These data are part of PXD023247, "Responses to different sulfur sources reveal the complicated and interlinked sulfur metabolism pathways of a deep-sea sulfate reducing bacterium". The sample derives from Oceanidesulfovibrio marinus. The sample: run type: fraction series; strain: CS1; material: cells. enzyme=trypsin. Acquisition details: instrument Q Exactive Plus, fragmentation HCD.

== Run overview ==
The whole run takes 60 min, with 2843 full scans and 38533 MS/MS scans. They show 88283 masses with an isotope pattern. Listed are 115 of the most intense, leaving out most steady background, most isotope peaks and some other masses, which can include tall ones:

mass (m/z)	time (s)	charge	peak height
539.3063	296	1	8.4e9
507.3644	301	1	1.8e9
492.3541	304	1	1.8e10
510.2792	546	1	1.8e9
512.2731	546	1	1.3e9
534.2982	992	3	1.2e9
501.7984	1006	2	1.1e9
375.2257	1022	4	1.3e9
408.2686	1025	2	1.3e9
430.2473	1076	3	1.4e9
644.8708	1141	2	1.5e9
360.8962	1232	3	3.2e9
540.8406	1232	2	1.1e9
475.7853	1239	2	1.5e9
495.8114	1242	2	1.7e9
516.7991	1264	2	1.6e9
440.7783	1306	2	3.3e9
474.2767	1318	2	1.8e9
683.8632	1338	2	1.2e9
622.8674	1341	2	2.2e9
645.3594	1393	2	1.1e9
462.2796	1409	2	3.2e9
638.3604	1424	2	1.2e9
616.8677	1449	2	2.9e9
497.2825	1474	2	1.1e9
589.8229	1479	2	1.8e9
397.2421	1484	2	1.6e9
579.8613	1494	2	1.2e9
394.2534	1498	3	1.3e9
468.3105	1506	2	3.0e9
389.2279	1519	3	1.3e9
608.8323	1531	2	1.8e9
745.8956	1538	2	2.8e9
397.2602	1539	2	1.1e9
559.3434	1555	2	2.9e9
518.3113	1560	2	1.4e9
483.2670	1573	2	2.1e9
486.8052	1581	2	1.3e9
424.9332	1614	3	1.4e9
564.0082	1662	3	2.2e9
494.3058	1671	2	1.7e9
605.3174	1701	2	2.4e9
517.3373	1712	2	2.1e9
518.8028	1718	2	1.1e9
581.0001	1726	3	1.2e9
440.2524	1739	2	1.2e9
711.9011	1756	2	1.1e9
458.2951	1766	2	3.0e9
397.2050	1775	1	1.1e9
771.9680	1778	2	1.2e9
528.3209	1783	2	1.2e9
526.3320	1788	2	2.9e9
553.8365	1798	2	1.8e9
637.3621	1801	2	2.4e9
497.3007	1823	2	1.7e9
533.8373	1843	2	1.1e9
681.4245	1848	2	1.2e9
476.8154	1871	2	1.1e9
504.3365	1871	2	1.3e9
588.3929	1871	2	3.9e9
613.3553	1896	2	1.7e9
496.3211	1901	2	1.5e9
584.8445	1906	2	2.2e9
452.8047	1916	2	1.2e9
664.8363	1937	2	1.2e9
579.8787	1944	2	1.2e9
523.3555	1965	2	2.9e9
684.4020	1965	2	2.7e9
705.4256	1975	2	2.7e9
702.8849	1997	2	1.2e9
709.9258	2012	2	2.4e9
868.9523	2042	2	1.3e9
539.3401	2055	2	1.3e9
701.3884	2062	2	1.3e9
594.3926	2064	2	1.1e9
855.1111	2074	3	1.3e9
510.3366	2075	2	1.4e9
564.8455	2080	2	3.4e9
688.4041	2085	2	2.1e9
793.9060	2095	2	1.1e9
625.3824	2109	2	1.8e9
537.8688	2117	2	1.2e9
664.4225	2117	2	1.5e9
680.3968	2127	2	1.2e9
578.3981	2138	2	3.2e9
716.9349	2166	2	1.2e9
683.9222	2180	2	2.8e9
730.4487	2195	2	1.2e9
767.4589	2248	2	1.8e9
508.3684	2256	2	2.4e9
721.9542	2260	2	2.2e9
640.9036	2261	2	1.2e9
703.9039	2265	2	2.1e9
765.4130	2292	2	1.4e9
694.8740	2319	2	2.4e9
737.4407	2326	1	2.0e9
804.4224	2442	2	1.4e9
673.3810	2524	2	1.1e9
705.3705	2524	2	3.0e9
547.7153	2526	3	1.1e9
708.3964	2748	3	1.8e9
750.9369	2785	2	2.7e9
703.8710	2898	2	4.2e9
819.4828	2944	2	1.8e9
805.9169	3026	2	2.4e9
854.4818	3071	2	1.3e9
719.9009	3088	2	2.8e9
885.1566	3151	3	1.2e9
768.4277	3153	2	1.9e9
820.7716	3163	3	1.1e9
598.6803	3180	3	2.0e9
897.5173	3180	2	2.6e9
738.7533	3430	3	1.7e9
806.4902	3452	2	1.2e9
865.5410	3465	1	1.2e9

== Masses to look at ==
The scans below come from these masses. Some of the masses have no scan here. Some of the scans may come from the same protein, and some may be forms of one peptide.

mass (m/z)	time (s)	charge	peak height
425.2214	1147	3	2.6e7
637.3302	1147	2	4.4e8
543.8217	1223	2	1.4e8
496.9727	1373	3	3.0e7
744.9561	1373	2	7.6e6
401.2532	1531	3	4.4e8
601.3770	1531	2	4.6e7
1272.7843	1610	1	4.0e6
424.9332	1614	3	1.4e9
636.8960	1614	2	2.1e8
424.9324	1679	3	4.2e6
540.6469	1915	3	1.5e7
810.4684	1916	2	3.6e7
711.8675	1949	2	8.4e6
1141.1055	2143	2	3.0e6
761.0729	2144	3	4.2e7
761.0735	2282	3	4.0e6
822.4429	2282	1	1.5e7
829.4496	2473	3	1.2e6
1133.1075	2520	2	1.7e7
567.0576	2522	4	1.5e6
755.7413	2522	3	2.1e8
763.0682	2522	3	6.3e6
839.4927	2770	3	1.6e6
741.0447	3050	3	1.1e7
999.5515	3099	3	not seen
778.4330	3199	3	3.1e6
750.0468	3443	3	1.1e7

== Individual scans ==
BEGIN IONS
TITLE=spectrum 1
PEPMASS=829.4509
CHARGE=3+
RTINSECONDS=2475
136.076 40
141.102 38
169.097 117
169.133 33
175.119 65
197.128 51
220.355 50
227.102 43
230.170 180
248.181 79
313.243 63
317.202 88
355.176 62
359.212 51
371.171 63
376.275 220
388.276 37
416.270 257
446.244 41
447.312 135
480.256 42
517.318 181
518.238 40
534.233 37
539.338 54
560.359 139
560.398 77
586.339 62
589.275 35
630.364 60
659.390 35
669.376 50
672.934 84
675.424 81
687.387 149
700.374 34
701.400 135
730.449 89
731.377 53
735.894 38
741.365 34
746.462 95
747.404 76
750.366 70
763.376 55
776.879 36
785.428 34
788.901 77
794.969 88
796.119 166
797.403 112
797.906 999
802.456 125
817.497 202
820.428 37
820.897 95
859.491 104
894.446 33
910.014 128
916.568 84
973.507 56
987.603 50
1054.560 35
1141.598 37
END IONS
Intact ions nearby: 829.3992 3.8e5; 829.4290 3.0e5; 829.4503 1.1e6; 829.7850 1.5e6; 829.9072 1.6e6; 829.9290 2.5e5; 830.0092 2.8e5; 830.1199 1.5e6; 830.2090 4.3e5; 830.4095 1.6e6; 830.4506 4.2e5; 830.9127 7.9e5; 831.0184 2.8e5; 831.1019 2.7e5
Identified fragments: y1 +K(tmt) (376.275) | y2 +A (447.312) | y3 +L (560.398) | y4 +D (675.424) | y5 +A (746.462) | y6 +A (817.497) | y7 +V (916.568) | y8 +A (987.603) | y9 2+ +K(tmt) (672.934) | y10 2+ +D (730.449) | y11 2+ +E (794.969) | y12 2+ +E (859.491) | y13 2+ +T (910.014) | b1 +(tmt)-S (317.202) | b2 +V (416.270) | b3 +T (517.318) | b9 2+ (750.366) | b9-H2O 2+ (741.365) | b10-H2O 2+ (776.879) | a2 (388.276) | internal-EEDK(tmt) (731.377) | cleaved tag (230.170)
Top hit: (tmt)-SVTC(triox)TEEDK(tmt)AVAADLAK(tmt) 0.90

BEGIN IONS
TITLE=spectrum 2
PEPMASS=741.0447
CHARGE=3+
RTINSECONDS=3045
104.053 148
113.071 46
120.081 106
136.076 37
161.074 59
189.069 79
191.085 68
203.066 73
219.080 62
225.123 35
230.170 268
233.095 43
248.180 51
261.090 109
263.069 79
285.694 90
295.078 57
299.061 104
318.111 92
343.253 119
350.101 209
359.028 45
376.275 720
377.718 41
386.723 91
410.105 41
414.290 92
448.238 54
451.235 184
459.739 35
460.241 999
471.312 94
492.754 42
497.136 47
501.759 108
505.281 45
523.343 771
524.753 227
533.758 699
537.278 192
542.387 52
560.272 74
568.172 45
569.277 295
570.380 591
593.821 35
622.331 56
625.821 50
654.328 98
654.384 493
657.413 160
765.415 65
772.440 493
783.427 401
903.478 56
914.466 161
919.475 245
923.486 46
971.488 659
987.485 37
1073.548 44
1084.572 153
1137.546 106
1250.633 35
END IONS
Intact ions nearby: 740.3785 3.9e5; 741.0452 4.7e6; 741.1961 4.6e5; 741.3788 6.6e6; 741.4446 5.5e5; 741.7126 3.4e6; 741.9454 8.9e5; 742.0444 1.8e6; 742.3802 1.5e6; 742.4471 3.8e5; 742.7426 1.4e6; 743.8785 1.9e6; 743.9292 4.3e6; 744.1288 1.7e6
Identified fragments: y1 +K(tmt) (376.275) | y2 +F (523.343) | y3 +M (654.384) | y4 +E (783.427) | y5 +M (914.466) | y6 +G (971.488) | y7 +L (1084.572) | b1 +(tmt)-I (343.253) | b2 +A (414.290) | b3 +G (471.312) | b4 +V (570.380) | b5 +S (657.413) | b6 +D (772.440) | b7 +M(ox) (919.475) | b9 +M(ox)A (1137.546) | b10 +L (1250.633) | y4-H2O (765.415) | b9-CH4SO (1073.548) | a4 (542.387) | internal-GM-CO (161.074) | internal-GM (189.069) | internal-M(ox)A-CO (191.085) | internal-SD (203.066) | internal-M(ox)A (219.080) | internal-ME-CO (233.095) | internal-ME (261.090) | internal-DM(ox) (263.069) | internal-M(ox)M(ox) (295.078) | internal-GME (318.111) | internal-SDM(ox) (350.101) | internal-DM(ox)M(ox) (410.105) | internal-SDM(ox)M(ox) (497.136) | imm. M (104.053) | imm. F (120.081) | cleaved tag (230.170)
Top hit: (tmt)-IAGVSDM(ox)M(ox)ALGMEMFK(tmt) 0.99

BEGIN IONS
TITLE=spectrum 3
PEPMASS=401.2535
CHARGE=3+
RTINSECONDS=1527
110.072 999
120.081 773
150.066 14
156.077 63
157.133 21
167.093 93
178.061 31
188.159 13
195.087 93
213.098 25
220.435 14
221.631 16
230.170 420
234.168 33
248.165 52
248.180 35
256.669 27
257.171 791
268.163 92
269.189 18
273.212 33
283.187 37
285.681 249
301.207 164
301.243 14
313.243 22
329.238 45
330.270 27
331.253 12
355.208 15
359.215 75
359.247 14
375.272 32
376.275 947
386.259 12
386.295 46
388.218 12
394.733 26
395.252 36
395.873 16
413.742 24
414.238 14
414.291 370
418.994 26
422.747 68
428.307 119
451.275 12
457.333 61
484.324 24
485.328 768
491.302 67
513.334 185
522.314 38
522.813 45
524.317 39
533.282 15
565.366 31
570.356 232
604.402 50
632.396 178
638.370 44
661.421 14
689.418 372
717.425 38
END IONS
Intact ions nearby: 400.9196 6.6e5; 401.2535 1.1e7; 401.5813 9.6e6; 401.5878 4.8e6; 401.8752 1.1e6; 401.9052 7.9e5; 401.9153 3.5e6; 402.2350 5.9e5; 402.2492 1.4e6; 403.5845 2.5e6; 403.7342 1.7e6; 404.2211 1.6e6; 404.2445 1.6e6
Identified fragments: y1 +K(tmt) (376.275) | y2 +H (513.334) | y2 2+ (257.171) | y3 +G (570.356) | y3 2+ (285.681) | y4 +F (717.425) | y4 2+ (359.215) | y5 2+ +A (394.733) | y6 2+ +L (451.275) | b1 +(tmt)-A (301.207) | b2 +L (414.291) | b3 +A (485.328) | b4 +F (632.396) | b5 +G (689.418) | b6 2+ +H (413.742) | y1-NH3 (359.247) | a1 (273.212) | a2 (386.295) | a3 (457.333) | a4 (604.402) | a5 (661.421) | parent-H2O 3+ (395.252) | internal-GH-CO (167.093) | internal-GH (195.087) | imm. H (110.072) | imm. F (120.081) | cleaved tag (230.170)
Top hit: (tmt)-ALAFGHK(tmt) 0.99

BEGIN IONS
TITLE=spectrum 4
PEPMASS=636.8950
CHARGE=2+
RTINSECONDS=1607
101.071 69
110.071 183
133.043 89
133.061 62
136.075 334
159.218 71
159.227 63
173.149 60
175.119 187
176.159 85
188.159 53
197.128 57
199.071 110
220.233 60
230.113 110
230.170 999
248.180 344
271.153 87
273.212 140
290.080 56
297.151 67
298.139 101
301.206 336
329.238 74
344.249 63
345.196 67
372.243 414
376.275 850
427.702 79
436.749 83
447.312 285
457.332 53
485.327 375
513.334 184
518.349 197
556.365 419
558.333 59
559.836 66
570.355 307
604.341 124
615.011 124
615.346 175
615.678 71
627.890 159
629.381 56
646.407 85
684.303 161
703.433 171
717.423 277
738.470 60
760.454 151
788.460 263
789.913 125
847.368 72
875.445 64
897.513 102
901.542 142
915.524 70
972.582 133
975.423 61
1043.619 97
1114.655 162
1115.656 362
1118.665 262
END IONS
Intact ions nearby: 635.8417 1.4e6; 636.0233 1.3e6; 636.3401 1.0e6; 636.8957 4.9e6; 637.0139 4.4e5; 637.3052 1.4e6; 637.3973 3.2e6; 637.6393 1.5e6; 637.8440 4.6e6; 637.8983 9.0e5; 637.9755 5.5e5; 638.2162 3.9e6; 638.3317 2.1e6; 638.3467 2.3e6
Compared with scan 3, this peptide measures about 71.04 Da heavier. Shared peaks include scan 3's b1, y1, y2, y3 and y4. Moved by the same mass: that scan's b2 to 485.327 (b3 here), b3 to 556.365 (b4 here), b4 to 703.433 (b5 here), b5 to 760.454 (b6 here).
Identified fragments: y1 +K(tmt) (376.275) | y2 +H (513.334) | y3 +G (570.355) | y4 +F (717.423) | y5 +A (788.460) | y6 +L (901.542) | y7 +A (972.582) | b1 +(tmt)-A (301.206) | b2 +A (372.243) | b3 +L (485.327) | b4 +A (556.365) | b5 +F (703.433) | b6 +G (760.454) | b7 +H (897.513) | a1 (273.212) | a2 (344.249) | a3 (457.332) | parent-H2O 2+ (627.890) | imm. H (110.071) | cleaved tag (230.170)
Top hit: (tmt)-AALAFGHK(tmt) 0.99

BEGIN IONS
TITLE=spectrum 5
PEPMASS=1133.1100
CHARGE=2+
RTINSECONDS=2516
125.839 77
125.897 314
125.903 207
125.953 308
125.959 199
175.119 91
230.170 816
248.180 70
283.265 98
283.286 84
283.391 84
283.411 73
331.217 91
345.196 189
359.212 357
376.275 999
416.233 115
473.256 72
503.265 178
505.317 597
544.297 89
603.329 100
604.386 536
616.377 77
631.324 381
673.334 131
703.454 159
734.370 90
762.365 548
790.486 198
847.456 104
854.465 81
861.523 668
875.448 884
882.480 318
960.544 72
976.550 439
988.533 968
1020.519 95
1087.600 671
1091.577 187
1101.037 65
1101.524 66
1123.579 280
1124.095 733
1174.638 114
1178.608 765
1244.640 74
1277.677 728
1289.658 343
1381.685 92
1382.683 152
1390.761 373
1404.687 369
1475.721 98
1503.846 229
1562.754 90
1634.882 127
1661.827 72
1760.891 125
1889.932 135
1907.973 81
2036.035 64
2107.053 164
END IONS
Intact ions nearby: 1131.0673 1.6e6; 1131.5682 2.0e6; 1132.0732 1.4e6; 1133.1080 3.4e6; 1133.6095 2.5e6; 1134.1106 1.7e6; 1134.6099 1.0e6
Identified fragments: y1 +K(tmt) (376.275) | y2 +E (505.317) | y3 +V (604.386) | y4 +V (703.454) | y5 +S (790.486) | y6 +A (861.523) | y7 +D (976.550) | y8 +D (1091.577) | y9 +S (1178.608) | y10 +V (1277.677) | y11 +I (1390.761) | y12 +L (1503.846) | y13 +M (1634.882) | b1 +(tmt)-E (359.212) | b2 +G (416.233) | b3 +S (503.265) | b4 +Q (631.324) | b5 +M (762.365) | b6 +L (875.448) | b7 +I (988.533) | b8 +V (1087.600) | b9 +S (1174.638) | b10 +D (1289.658) | b11 +D (1404.687) | b12 +A (1475.721) | b13 +S (1562.754) | b14 +V (1661.827) | b15 +V (1760.891) | b16 +E (1889.932) | a1 (331.217) | a4 (603.329) | a5 (734.370) | a6 (847.456) | parent-H2O 2+ (1124.095) | cleaved tag (230.170)
Top hit: (tmt)-EGSQMLIVSDDASVVEK(tmt) 0.99

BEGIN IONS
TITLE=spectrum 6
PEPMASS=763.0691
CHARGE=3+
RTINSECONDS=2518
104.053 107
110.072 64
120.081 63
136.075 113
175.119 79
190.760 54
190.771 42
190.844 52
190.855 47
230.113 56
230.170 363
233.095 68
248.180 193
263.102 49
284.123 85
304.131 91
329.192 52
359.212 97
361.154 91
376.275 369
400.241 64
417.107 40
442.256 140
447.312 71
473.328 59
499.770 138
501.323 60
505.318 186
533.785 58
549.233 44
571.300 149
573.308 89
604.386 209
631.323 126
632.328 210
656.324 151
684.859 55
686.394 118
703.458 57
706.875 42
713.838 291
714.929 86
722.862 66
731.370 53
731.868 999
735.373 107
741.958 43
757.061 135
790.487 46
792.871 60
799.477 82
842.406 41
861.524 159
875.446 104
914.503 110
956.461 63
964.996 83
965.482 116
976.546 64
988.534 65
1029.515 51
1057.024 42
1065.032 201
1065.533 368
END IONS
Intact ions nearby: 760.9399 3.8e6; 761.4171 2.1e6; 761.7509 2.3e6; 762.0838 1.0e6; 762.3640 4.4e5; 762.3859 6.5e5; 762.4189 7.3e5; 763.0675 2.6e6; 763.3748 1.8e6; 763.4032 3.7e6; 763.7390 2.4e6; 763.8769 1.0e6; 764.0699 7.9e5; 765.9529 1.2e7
Against scan 5, this peptide measures about 21.98 Da heavier. Recurring here: scan 5's b7, y1, y2, y3, y4, y5, y6 and y7.
Identified fragments: y1 +K(tmt) (376.275) | y2 +E (505.318) | y3 +V (604.386) | y4 +V (703.458) | y5 +S (790.487) | y6 +A (861.524) | y7 +D (976.546) | y11 2+ (706.875) | y16 2+ (964.996) | b1 +(tmt)-E (359.212) | b4 +GSQ (631.323) | b6 +ML (875.446) | b7 +I (988.534) | parent-H2O 3+ (757.061) | imm. M (104.053) | cleaved tag (230.170)
Top hit: (tmt)-EGSQMLIVSDDASVVEK(tmt) + a sodium ion in place of a proton (+21.982 Da) (site open) 0.90

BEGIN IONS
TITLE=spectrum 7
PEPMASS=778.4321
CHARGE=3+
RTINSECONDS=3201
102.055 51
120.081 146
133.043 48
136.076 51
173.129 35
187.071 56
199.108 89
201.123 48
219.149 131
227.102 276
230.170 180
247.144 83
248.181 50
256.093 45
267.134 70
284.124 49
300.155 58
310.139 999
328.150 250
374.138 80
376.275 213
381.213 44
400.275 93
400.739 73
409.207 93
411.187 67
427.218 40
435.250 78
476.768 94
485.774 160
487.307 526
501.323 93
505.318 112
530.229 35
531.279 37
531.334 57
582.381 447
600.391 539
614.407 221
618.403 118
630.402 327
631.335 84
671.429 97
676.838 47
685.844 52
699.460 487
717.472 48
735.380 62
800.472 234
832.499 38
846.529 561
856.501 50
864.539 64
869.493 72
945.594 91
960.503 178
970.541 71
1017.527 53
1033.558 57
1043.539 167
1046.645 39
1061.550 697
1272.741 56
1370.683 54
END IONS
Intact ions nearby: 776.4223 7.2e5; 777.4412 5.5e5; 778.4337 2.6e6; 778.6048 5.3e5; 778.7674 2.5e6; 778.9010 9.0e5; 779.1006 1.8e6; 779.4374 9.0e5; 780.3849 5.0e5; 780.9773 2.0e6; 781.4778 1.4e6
Identified fragments: -
Top hit: unidentified

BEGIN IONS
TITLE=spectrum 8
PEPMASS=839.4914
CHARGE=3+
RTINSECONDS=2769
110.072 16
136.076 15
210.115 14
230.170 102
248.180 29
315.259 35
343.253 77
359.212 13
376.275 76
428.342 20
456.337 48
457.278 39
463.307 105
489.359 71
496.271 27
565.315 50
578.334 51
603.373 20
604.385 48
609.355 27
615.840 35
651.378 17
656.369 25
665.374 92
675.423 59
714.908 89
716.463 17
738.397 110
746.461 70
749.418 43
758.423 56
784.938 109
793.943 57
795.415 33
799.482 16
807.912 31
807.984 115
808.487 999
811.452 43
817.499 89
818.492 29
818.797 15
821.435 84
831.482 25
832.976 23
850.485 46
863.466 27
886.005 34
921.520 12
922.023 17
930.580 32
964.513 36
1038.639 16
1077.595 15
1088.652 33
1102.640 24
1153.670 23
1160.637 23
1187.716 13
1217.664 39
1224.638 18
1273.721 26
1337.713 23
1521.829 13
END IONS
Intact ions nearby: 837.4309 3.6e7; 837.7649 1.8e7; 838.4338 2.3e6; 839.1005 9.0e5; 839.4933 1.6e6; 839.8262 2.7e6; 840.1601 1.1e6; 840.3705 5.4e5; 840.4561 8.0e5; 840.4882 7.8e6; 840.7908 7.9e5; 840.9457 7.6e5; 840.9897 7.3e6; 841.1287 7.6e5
Identified fragments: y1 +K(tmt) (376.275) | y2 +L (489.359) | y3 +D (604.385) | y4 +A (675.423) | y5 +A (746.461) | y6 +A (817.499) | y7 +L (930.580) | y9 +SA (1088.652) | y10 +V (1187.716) | b4 2+ (457.278) | b6 2+ +TD (565.315) | b7 2+ +T (615.840) | b8 2+ +V (665.374) | b9 2+ +V (714.908) | b10 2+ +S (758.423) | b11 2+ +A (793.943) | b12 2+ +L (850.485) | b13 2+ +A (886.005) | b14 2+ +A (921.520) | y6-H2O (799.482) | b8-H2O 2+ (656.369) | b10-H2O 2+ (749.418) | b11-H2O 2+ (784.938) | cleaved tag (230.170) | b14 2+ isotope (922.023)
Top hit: (tmt)-K(tmt)NPDTDTVVSALAAADLK(tmt) 0.99

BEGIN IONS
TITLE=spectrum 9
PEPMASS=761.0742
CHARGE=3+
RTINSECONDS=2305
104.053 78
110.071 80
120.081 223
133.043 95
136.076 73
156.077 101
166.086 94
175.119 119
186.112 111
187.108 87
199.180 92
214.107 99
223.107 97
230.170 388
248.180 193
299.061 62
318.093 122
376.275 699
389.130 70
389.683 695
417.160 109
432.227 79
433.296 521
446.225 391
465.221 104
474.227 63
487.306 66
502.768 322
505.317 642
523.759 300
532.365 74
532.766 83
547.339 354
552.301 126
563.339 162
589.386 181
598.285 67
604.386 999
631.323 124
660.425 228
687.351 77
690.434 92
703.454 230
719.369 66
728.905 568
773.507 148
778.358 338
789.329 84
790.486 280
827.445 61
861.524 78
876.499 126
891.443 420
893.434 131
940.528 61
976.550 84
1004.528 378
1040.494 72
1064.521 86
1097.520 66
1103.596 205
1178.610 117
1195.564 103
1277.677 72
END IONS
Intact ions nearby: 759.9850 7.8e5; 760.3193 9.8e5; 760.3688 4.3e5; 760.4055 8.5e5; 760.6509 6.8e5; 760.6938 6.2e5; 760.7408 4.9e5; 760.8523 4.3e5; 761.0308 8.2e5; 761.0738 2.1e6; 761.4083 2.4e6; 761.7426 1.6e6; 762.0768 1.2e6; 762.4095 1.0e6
Relative to scan 5, this peptide measures about 16.00 Da heavier. Shared peaks include scan 5's y2, y3, y4, y5, y6, y7, y9 and y10. Moved by the same mass: scan 5's b5 to 778.358, b6 to 891.443, b7 to 1004.528, b8 to 1103.596.
Identified fragments: y1 +K(tmt) (376.275) | y2 +E (505.317) | y3 +V (604.386) | y4 +V (703.454) | y5 +S (790.486) | y6 +A (861.524) | y7 +D (976.550) | y9 +SD (1178.610) | y10 +V (1277.677) | b4 (631.323) | b5 +M(ox) (778.358) | b6 +L (891.443) | b7 +I (1004.528) | b8 +V (1103.596) | y2-H2O (487.306) | b6-CH4SO (827.445) | b7-CH4SO (940.528) | internal-SDD (318.093) | internal-SDDA (389.130) | internal-VSDD (417.160) | imm. M (104.053) | cleaved tag (230.170)
Top hit: (tmt)-EGSQM(ox)LIVSDDASVVEK(tmt) 0.99

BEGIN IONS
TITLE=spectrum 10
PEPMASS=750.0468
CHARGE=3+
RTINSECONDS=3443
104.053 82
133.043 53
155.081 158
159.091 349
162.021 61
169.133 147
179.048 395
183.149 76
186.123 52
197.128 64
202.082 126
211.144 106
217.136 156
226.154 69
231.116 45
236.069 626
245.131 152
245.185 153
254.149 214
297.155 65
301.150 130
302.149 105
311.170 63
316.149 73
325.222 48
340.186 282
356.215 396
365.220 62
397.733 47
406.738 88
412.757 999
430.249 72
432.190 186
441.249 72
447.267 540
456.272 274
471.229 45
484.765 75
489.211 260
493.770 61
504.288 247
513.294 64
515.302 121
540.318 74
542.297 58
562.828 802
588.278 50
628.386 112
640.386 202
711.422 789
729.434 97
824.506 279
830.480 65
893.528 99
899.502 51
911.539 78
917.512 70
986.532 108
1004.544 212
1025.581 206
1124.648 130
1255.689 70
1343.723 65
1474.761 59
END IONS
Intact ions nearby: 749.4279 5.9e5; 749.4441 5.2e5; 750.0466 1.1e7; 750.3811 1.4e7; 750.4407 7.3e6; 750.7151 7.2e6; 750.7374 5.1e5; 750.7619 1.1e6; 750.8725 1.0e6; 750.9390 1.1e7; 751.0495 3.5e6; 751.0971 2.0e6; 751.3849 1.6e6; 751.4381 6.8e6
Identified fragments: y1 +C(cam) (179.048) | y2 +G (236.069) | y4 +PV (432.190) | y5 +G (489.211) | y6 +V (588.278) | b3 +(tmt)-LGD (515.302) | b4 +L (628.386) | b5 +T (729.434) | b6 +T (830.480) | b7 +S (917.512) | b8 +S (1004.544) | b11 +PLE (1343.723) | b12 +M (1474.761) | b5-H2O (711.422) | b7-H2O (899.502) | b8-H2O (986.532) | internal-VGP (254.149) | internal-GPVG (311.170) | internal-PLE (340.186) | internal-PLEM (471.229) | imm. M (104.053) | imm. C(cam) (133.043) | imm. W (159.091)
Top hit: (tmt)-LGDLTTSSPLEMWVGPVGC(cam) 0.99

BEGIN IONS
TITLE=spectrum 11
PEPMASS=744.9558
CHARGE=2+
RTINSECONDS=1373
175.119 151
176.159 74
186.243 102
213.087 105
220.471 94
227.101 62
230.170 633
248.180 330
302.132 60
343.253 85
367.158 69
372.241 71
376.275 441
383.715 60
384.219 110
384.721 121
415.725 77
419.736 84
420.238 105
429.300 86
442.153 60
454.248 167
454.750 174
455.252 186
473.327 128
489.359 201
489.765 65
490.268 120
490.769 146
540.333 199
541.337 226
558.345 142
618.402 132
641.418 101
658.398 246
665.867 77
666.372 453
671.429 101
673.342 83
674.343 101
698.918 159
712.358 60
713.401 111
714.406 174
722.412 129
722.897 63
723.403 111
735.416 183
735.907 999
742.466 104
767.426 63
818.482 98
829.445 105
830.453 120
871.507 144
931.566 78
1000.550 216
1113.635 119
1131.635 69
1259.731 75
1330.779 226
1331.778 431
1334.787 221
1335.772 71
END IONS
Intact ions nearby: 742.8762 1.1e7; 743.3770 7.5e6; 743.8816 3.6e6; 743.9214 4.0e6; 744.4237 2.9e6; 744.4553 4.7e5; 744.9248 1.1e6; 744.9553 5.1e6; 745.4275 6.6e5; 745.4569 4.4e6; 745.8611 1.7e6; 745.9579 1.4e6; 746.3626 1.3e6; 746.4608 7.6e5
Identified fragments: y1 +K(tmt) (376.275) | y2 +I (489.359) | y3 +E (618.402) | y5 +AE (818.482) | y6 +L (931.566) | y8 +AE (1131.635) | b2 +K(tmt)A (429.300) | b3 +E (558.345) | b4 +L (671.429) | b5 +A (742.466) | b6 +E (871.507) | b7 +E (1000.550) | b8 +I (1113.635) | b3-H2O (540.333) | cleaved tag (230.170)
Top hit: K(tmt)AELAEEIK(tmt) 0.90 / (tmt)-KAELAEEIK(tmt) 0.10

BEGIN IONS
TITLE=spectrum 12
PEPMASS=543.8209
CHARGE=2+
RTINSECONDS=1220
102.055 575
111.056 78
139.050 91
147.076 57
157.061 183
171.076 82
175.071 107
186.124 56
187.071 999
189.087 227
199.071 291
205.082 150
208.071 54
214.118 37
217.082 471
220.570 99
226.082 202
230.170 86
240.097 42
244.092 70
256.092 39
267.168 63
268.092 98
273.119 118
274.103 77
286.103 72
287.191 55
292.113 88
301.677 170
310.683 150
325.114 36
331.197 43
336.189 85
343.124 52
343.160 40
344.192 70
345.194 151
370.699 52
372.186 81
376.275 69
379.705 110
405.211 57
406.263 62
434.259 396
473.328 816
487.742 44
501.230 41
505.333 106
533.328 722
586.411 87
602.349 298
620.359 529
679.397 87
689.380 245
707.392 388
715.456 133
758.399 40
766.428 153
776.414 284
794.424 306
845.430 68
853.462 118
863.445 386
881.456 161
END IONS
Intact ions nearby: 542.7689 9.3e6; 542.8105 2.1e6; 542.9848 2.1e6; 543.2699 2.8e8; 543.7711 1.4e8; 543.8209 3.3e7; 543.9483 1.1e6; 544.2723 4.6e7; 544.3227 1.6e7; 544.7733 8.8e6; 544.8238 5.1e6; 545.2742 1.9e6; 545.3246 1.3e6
Identified fragments: y1 +K(tmt) (376.275) | y2 +P (473.328) | y3 +I (586.411) | y4 +E (715.456) | b3 +ASN (273.119) | b4 +V (372.186) | b5 +E (501.230) | b3-NH3 (256.092) | a4 (344.192) | imm. E (102.055) | cleaved tag (230.170)
Top hit: ASNVEIPK(tmt) 0.75

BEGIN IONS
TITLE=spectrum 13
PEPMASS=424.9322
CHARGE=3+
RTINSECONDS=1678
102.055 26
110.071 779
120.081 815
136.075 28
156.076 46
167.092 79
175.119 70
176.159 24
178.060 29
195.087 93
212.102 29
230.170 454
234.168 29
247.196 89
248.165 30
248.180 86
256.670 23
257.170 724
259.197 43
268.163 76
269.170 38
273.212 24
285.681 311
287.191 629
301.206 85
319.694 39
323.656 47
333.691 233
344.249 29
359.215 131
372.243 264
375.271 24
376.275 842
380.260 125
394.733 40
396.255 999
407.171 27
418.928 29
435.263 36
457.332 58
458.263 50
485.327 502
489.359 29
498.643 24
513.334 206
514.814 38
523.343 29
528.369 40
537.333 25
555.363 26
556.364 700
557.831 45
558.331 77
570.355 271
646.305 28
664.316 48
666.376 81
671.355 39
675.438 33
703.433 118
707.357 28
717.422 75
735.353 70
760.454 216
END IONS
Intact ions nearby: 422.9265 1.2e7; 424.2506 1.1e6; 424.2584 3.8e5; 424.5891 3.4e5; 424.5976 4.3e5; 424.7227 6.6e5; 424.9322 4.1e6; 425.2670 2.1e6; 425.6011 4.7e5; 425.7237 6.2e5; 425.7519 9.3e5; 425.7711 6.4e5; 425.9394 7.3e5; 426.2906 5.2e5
Same neutral mass as scan 4, in a different charge state. Shared peaks include that scan's b3, b4, b5, b6, y1, y2, y3 and y4.
Identified fragments: y1 +K(tmt) (376.275) | y2 +H (513.334) | y2 2+ (257.170) | y3 +G (570.355) | y3 2+ (285.681) | y4 +F (717.422) | y4 2+ (359.215) | y5 2+ +A (394.733) | b1 +(tmt)-A (301.206) | b2 +A (372.243) | b3 +L (485.327) | b4 +A (556.364) | b5 +F (703.433) | b6 +G (760.454) | a1 (273.212) | a2 (344.249) | a3 (457.332) | a4 (528.369) | a5 (675.438) | parent-H2O 3+ (418.928) | internal-GH-CO (167.092) | internal-GH (195.087) | imm. H (110.071) | imm. F (120.081) | cleaved tag (230.170)
Top hit: (tmt)-AALAFGHK(tmt) 0.99

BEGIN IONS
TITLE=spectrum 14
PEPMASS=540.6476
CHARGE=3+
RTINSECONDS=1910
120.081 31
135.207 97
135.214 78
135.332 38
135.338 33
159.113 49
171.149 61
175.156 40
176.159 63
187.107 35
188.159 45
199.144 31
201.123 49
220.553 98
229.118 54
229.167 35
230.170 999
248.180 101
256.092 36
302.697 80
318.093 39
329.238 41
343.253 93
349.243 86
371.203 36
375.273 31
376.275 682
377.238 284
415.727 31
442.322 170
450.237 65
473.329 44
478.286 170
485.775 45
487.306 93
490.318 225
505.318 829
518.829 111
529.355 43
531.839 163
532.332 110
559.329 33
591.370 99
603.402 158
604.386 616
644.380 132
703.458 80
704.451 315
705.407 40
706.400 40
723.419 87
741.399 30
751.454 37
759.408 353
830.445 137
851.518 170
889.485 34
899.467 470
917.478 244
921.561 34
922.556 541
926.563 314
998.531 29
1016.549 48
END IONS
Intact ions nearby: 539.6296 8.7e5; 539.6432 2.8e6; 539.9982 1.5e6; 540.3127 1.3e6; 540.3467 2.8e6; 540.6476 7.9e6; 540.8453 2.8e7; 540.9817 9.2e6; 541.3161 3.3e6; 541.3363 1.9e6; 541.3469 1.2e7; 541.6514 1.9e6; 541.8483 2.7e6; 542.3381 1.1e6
Against scan 5, the neutral mass is about 645.28 Da lighter. Recurring here: scan 5's y1, y2, y3 and y4. Moved by the same mass: that scan's b7 to 343.253 (b1 here), b8 to 442.322 (b2 here), b9 to 529.355 (b3 here), b10 to 644.380 (b4 here), b11 to 759.408 (b5 here).
Identified fragments: y1 +K(tmt) (376.275) | y2 +E (505.318) | y3 +V (604.386) | y3 2+ (302.697) | y4 +V (703.458) | b1 +(tmt)-I (343.253) | b2 +V (442.322) | b3 +S (529.355) | b4 +D (644.380) | b5 +D (759.408) | b6 +A (830.445) | b7 +S (917.478) | b8 +V (1016.549) | y2-H2O (487.306) | b5-H2O (741.399) | b7-H2O (899.467) | b8-H2O (998.531) | a7 (889.485) | internal-VS-CO (159.113) | internal-VV-CO (171.149) | internal-VS (187.107) | internal-VV (199.144) | internal-VE-CO (201.123) | internal-VE (229.118) | internal-SDD (318.093) | cleaved tag (230.170)
Top hit: (tmt)-IVSDDASVVEK(tmt) 0.99

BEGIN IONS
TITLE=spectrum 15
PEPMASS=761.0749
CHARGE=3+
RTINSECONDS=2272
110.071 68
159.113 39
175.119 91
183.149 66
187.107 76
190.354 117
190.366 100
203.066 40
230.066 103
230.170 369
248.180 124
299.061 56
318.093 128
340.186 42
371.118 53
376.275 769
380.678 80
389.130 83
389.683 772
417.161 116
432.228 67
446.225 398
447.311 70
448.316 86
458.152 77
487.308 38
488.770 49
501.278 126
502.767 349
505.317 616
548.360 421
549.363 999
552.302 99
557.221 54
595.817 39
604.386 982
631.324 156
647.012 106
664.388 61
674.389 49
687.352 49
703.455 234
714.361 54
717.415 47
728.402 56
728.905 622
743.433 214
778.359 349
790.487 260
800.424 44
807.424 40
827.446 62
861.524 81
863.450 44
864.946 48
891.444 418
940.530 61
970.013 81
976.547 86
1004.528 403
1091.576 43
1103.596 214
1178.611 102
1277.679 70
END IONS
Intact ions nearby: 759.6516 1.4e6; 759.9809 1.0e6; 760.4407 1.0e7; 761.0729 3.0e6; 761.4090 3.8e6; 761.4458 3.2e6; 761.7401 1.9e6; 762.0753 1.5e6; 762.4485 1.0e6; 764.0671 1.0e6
The same precursor as scan 9. The peaks in common include that scan's y2, y3, y4, y5, y6, y7, y9 and y10.
Identified fragments: y1 +K(tmt) (376.275) | y2 +E (505.317) | y3 +V (604.386) | y4 +V (703.455) | y5 +S (790.487) | y6 +A (861.524) | y7 +D (976.547) | y8 +D (1091.576) | y9 +S (1178.611) | y10 +V (1277.679) | b4 (631.324) | b5 +M(ox) (778.359) | b6 +L (891.444) | b7 +I (1004.528) | b8 +V (1103.596) | y2-H2O (487.308) | b5-CH4SO (714.361) | b6-CH4SO (827.446) | b7-CH4SO (940.530) | a6 (863.450) | internal-VS-CO (159.113) | internal-VS (187.107) | internal-SD (203.066) | internal-SDD (318.093) | internal-SDDA (389.130) | internal-VSDD (417.161) | cleaved tag (230.170)
Top hit: (tmt)-EGSQM(ox)LIVSDDASVVEK(tmt) 0.99

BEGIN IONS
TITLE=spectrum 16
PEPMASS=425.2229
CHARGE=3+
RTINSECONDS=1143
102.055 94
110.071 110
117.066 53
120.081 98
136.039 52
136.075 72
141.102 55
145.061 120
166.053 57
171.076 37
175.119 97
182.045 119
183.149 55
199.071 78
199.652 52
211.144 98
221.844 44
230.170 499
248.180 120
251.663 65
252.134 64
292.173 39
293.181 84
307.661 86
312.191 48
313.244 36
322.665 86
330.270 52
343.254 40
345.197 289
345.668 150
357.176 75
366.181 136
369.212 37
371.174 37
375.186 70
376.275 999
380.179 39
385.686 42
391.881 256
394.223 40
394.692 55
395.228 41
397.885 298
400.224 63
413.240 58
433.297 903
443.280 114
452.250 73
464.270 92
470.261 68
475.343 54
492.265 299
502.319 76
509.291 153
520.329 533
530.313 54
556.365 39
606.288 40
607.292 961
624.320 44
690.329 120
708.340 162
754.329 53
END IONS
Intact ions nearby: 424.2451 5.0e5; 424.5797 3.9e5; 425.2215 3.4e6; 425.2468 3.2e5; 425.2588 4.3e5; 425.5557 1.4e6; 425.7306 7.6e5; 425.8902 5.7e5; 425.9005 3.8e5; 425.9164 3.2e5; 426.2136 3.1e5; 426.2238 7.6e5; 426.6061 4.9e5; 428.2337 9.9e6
Identified fragments: y1 +K(tmt) (376.275) | y2 +G (433.297) | y3 +S (520.329) | b1 +(tmt)-D (345.197) | b2 +F (492.265) | b3 +D (607.292) | b4 +M(ox) (754.329) | y3-H2O (502.319) | y3-H2O 2+ (251.663) | b4-CH4SO (690.329) | a2 (464.270) | internal-SG-CO (117.066) | internal-SG (145.061) | imm. F (120.081) | cleaved tag (230.170)
Top hit: (tmt)-DFDM(ox)SGK(tmt) 0.99

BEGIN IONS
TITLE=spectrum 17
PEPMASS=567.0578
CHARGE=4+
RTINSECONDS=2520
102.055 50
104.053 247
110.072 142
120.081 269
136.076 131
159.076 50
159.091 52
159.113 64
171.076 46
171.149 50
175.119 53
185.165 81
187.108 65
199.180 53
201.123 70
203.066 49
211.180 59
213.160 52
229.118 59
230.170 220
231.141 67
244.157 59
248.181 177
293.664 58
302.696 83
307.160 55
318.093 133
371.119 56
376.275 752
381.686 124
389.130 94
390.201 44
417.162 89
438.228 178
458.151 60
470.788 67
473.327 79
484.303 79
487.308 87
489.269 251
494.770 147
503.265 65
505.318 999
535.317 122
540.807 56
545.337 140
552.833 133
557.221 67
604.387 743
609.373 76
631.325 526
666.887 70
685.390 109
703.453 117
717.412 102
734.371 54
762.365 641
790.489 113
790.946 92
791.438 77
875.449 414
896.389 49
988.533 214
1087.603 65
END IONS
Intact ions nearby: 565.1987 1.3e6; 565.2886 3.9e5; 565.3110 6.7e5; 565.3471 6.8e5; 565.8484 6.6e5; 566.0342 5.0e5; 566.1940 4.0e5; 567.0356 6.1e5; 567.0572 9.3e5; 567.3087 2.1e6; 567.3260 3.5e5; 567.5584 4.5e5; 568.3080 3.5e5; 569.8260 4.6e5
The same neutral mass as scan 5, at another charge and at about the same time. Recurring here: that scan's b6, b7, b8, y1, y2, y3, y4 and y5.
Identified fragments: y1 +K(tmt) (376.275) | y2 +E (505.318) | y3 +V (604.387) | y3 2+ (302.696) | y4 +V (703.453) | y5 +S (790.489) | b3 +(tmt)-EGS (503.265) | b4 +Q (631.325) | b5 +M (762.365) | b6 +L (875.449) | b7 +I (988.533) | b8 +V (1087.603) | y2-H2O (487.308) | y2-H2O 2+ (244.157) | a5 (734.371) | internal-AS (159.076) | internal-VS-CO (159.113) | internal-IV-CO (185.165) | internal-VS (187.108) | internal-VE-CO (201.123) | internal-SD (203.066) | internal-IV (213.160) | internal-VE (229.118) | internal-SDD (318.093) | internal-SDDA (389.130) | internal-VSDD (417.162) | imm. E (102.055) | imm. M (104.053) | cleaved tag (230.170)
Top hit: (tmt)-EGSQMLIVSDDASVVEK(tmt) 0.99

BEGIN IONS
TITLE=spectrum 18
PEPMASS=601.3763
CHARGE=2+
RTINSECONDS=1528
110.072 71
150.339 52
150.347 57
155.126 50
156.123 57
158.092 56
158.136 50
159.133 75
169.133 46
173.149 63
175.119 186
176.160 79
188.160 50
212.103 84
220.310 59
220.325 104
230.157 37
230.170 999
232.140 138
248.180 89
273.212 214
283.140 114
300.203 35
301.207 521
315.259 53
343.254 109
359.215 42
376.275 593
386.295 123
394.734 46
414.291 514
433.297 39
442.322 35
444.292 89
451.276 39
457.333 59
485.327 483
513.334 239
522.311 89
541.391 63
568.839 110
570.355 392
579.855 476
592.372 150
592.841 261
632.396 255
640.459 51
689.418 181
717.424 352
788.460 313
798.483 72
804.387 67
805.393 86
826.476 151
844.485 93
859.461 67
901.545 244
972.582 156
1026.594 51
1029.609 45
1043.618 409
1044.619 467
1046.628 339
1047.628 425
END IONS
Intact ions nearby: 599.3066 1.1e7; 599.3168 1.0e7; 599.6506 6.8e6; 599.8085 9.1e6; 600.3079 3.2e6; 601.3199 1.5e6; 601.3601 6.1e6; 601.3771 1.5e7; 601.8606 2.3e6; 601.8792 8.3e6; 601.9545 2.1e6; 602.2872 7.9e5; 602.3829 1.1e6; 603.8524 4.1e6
Same neutral mass as scan 3, at another charge and at about the same time. Shared peaks include scan 3's b5, y1, y2, y3, y4, y4 2+, y5 2+ and y6 2+.
Identified fragments: y1 +K(tmt) (376.275) | y2 +H (513.334) | y3 +G (570.355) | y4 +F (717.424) | y4 2+ (359.215) | y5 +A (788.460) | y5 2+ (394.734) | y6 +L (901.545) | y6 2+ (451.276) | b1 +(tmt)-A (301.207) | b2 +L (414.291) | b3 +A (485.327) | b4 +F (632.396) | b5 +G (689.418) | b6 +H (826.476) | a1 (273.212) | a2 (386.295) | a3 (457.333) | a6 (798.483) | parent-H2O 2+ (592.372) | imm. H (110.072) | cleaved tag (230.170)
Top hit: (tmt)-ALAFGHK(tmt) 0.99

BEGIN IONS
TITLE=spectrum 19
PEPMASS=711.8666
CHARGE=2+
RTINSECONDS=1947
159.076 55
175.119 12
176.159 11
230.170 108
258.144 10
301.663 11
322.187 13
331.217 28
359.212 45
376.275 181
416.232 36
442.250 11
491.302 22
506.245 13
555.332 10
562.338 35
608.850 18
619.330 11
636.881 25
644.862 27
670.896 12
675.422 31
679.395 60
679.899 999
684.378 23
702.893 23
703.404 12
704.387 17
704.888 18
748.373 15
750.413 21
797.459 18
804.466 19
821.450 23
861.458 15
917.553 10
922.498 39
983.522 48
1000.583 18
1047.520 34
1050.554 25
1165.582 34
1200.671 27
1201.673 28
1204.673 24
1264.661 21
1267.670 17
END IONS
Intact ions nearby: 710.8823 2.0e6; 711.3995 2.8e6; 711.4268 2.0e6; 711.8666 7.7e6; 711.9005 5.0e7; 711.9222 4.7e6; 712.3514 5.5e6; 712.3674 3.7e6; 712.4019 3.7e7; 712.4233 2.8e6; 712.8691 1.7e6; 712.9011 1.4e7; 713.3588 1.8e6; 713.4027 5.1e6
Identified fragments: y1 +R (175.119) | y2 +F (322.187) | y6 (750.413) | y7 +A (821.450) | y8 +T (922.498) | y10 +GA (1050.554) | y11 +D (1165.582) | y12 +V (1264.661) | b2 +SA (159.076) | b3 +V (258.144)
Top hit: SAVDGATASELVFR 0.90

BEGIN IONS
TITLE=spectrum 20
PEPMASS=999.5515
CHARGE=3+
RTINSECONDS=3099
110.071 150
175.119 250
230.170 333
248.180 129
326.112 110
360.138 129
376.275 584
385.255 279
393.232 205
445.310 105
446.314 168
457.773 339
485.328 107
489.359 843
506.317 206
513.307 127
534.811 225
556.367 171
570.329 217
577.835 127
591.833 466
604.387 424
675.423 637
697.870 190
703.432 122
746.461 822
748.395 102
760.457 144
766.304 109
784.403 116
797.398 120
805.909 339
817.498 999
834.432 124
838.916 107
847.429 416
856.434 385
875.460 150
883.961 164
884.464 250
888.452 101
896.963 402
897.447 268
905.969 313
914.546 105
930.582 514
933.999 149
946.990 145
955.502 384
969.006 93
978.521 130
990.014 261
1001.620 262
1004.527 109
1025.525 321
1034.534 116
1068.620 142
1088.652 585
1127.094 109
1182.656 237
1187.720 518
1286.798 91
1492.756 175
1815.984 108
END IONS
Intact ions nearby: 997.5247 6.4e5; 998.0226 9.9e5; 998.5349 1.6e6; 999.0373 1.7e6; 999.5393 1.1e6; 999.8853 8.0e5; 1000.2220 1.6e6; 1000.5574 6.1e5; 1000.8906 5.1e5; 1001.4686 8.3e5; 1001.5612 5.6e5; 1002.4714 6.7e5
Against scan 8, the neutral mass is about 480.18 Da heavier. The peaks in common include scan 8's y2, y3, y4, y5, y6, y7, y9 and y10.
Identified fragments: y1 +K(tmt) (376.275) | y2 +L (489.359) | y3 +D (604.387) | y4 +A (675.423) | y5 +A (746.461) | y6 +A (817.498) | y7 +L (930.582) | y8 +A (1001.620) | y9 +S (1088.652) | y10 +V (1187.720) | y11 +V (1286.798) | y16 (1815.984) | b14-NH3 2+ (847.429) | b15-NH3 2+ (896.963) | b17-NH3 2+ (990.014) | b18-NH3 2+ (1025.525) | imm. H (110.071) | cleaved tag (230.170)
Top hit: (ac)-AALAFGHK(tmt)NPDTDTVVSALAAADLK(tmt) 0.99

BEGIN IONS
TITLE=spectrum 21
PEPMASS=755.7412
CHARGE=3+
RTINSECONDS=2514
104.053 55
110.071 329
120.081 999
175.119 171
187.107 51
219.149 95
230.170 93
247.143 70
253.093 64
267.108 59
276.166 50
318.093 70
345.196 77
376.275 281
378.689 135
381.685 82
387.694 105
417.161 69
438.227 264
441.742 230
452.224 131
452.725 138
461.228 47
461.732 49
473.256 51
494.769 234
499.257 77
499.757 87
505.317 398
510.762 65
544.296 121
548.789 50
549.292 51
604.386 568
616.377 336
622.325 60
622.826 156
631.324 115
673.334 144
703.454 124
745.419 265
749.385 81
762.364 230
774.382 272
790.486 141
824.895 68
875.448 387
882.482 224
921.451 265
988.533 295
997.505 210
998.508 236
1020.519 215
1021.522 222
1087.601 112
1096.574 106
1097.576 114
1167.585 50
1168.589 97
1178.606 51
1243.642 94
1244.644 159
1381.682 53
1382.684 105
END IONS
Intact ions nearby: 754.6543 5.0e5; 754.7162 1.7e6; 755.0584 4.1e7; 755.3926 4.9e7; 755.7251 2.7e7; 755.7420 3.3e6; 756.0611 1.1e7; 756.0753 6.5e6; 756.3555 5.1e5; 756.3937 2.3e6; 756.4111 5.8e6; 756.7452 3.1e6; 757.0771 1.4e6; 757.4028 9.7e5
The same neutral mass as scan 17, at another charge and at about the same time. Recurring here: that scan's b6, b7, b8, y1, y2, y3, y4 and y5.
Identified fragments: y1 +K(tmt) (376.275) | y2 +E (505.317) | y3 +V (604.386) | y4 +V (703.454) | y5 +S (790.486) | y9 (1178.606) | b4 (631.324) | b5 +M (762.364) | b6 +L (875.448) | b7 +I (988.533) | b8 +V (1087.601) | internal-SDD (318.093) | internal-VSDD (417.161) | imm. M (104.053) | cleaved tag (230.170)
Top hit: (tmt)-EGSQMLIVSDDASVVEK(tmt) 0.99

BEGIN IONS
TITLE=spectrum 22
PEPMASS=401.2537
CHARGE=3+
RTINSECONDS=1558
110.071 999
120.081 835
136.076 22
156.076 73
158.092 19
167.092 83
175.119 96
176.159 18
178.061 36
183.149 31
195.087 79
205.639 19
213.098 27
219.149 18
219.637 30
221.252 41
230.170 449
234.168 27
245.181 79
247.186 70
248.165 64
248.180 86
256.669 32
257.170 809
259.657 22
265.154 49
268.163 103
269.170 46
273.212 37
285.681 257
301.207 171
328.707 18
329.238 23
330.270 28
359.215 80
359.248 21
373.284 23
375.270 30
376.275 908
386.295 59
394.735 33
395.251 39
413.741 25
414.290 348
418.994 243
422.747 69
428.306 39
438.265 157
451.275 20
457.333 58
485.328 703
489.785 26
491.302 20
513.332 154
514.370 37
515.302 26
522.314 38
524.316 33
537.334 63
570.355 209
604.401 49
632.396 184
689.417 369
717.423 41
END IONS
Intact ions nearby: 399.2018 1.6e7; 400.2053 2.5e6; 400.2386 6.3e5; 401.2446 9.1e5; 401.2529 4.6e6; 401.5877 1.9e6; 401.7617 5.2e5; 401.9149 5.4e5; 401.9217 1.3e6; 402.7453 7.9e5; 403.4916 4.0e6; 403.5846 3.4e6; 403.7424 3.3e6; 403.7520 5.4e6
The same precursor as scan 3. Shared peaks include scan 3's y2, y2 2+, y3, y3 2+, y4, y4 2+, y5 2+ and y6 2+.
Identified fragments: y1 +K(tmt) (376.275) | y2 +H (513.332) | y2 2+ (257.170) | y3 +G (570.355) | y3 2+ (285.681) | y4 +F (717.423) | y4 2+ (359.215) | y5 2+ +A (394.735) | y6 2+ +L (451.275) | b1 +(tmt)-A (301.207) | b2 +L (414.290) | b3 +A (485.328) | b4 +F (632.396) | b5 +G (689.417) | b6 2+ +H (413.741) | y1-NH3 (359.248) | a1 (273.212) | a2 (386.295) | a3 (457.333) | a4 (604.401) | parent-H2O 3+ (395.251) | internal-GH-CO (167.092) | internal-GH (195.087) | imm. H (110.071) | imm. F (120.081) | cleaved tag (230.170)
Top hit: (tmt)-ALAFGHK(tmt) 0.99

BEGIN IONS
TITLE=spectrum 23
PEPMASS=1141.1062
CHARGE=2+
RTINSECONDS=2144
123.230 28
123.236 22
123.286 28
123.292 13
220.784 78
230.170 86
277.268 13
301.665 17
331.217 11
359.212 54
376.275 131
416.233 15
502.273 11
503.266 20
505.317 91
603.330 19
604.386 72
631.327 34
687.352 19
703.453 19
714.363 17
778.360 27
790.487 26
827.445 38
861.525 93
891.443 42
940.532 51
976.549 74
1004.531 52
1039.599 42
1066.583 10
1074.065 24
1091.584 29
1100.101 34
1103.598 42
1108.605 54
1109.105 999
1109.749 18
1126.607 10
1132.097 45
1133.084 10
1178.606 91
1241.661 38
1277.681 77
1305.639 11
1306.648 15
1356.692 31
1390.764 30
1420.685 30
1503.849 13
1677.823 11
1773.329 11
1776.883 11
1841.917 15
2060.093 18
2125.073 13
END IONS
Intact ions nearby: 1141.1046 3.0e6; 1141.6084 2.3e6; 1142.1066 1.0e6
The same neutral mass as scan 9, in a different charge state, but 3 min earlier. The peaks in common include that scan's y2, y3, y4, y5, y6, y7, y9 and y10.
Identified fragments: y1 +K(tmt) (376.275) | y2 +E (505.317) | y3 +V (604.386) | y4 +V (703.453) | y5 +S (790.487) | y6 +A (861.525) | y7 +D (976.549) | y8 +D (1091.584) | y9 +S (1178.606) | y10 +V (1277.681) | y11 +I (1390.764) | y12 +L (1503.849) | b1 +(tmt)-E (359.212) | b2 +G (416.233) | b3 +S (503.266) | b4 +Q (631.327) | b5 +M(ox) (778.360) | b6 +L (891.443) | b7 +I (1004.531) | b8 +V (1103.598) | b10 +SD (1305.639) | b11 +D (1420.685) | b14 +ASV (1677.823) | b15 +V (1776.883) | b5-CH4SO (714.363) | b6-CH4SO (827.445) | b7-CH4SO (940.532) | b8-CH4SO (1039.599) | b10-CH4SO (1241.661) | b11-CH4SO (1356.692) | a1 (331.217) | a4 (603.330) | parent-CH4SO 2+ (1109.105) | parent-H2O 2+ (1132.097) | cleaved tag (230.170) | b10 isotope (1306.648)
Top hit: (tmt)-EGSQM(ox)LIVSDDASVVEK(tmt) 0.99

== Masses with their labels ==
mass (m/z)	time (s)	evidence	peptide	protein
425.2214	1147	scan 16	(tmt)-DFDM(ox)SGK(tmt)	inorganic diphosphatase (A0A6M4XCM7)
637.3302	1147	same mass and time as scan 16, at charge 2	(tmt)-DFDM(ox)SGK(tmt)	inorganic diphosphatase (A0A6M4XCM7)
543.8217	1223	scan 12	ASNVEIPK(tmt) (uncertain)	inorganic diphosphatase (A0A6M4XCM7), if the peptide is right
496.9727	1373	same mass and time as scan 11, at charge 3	K(tmt)AELAEEIK(tmt) (site uncertain)	inorganic diphosphatase (A0A6M4XCM7)
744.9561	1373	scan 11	K(tmt)AELAEEIK(tmt) (site uncertain)	inorganic diphosphatase (A0A6M4XCM7)
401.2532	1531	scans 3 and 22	(tmt)-ALAFGHK(tmt)	inorganic diphosphatase (A0A6M4XCM7)
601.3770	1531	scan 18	(tmt)-ALAFGHK(tmt)	inorganic diphosphatase (A0A6M4XCM7)
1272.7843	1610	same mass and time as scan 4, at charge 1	(tmt)-AALAFGHK(tmt)	inorganic diphosphatase (A0A6M4XCM7)
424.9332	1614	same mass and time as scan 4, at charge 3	(tmt)-AALAFGHK(tmt)	inorganic diphosphatase (A0A6M4XCM7)
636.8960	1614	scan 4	(tmt)-AALAFGHK(tmt)	inorganic diphosphatase (A0A6M4XCM7)
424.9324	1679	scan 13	(tmt)-AALAFGHK(tmt)	inorganic diphosphatase (A0A6M4XCM7)
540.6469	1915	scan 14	(tmt)-IVSDDASVVEK(tmt)	inorganic diphosphatase (A0A6M4XCM7)
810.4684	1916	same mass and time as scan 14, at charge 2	(tmt)-IVSDDASVVEK(tmt)	inorganic diphosphatase (A0A6M4XCM7)
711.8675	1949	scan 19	SAVDGATASELVFR	inorganic diphosphatase (A0A6M4XCM7)
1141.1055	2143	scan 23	(tmt)-EGSQM(ox)LIVSDDASVVEK(tmt)	inorganic diphosphatase (A0A6M4XCM7)
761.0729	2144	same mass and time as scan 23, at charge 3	(tmt)-EGSQM(ox)LIVSDDASVVEK(tmt)	inorganic diphosphatase (A0A6M4XCM7)
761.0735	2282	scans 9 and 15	(tmt)-EGSQM(ox)LIVSDDASVVEK(tmt)	inorganic diphosphatase (A0A6M4XCM7)
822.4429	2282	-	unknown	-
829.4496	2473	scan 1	(tmt)-SVTC(triox)TEEDK(tmt)AVAADLAK(tmt)	inorganic diphosphatase (A0A6M4XCM7)
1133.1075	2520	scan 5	(tmt)-EGSQMLIVSDDASVVEK(tmt)	inorganic diphosphatase (A0A6M4XCM7)
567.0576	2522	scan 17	(tmt)-EGSQMLIVSDDASVVEK(tmt)	inorganic diphosphatase (A0A6M4XCM7)
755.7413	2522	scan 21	(tmt)-EGSQMLIVSDDASVVEK(tmt)	inorganic diphosphatase (A0A6M4XCM7)
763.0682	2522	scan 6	(tmt)-EGSQMLIVSDDASVVEK(tmt) with a sodium ion in place of a proton (+21.982 Da) (unlocalised)	inorganic diphosphatase (A0A6M4XCM7)
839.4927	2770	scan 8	(tmt)-K(tmt)NPDTDTVVSALAAADLK(tmt)	inorganic diphosphatase (A0A6M4XCM7)
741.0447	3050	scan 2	(tmt)-IAGVSDM(ox)M(ox)ALGMEMFK(tmt)	inorganic diphosphatase (A0A6M4XCM7)
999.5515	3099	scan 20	(ac)-AALAFGHK(tmt)NPDTDTVVSALAAADLK(tmt)	inorganic diphosphatase (A0A6M4XCM7)
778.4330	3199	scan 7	unknown	-
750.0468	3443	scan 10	(tmt)-LGDLTTSSPLEMWVGPVGC(cam)	inorganic diphosphatase (A0A6M4XCM7)

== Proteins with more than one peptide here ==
- Scans 1, 2, 3, 4, 5, 6, 8, 9, 10, 11, 13, 14, 15, 16, 17, 18, 19, 20, 21, 22 and 23: 12 peptides of inorganic diphosphatase (DQK91_20870, A0A6M4XCM7). These scans cover residues 2-26, 97-115, 152-184, 187-200, 204-210, 229-237 and 257-273 of its 306 residues. Scan 12 may belong here too.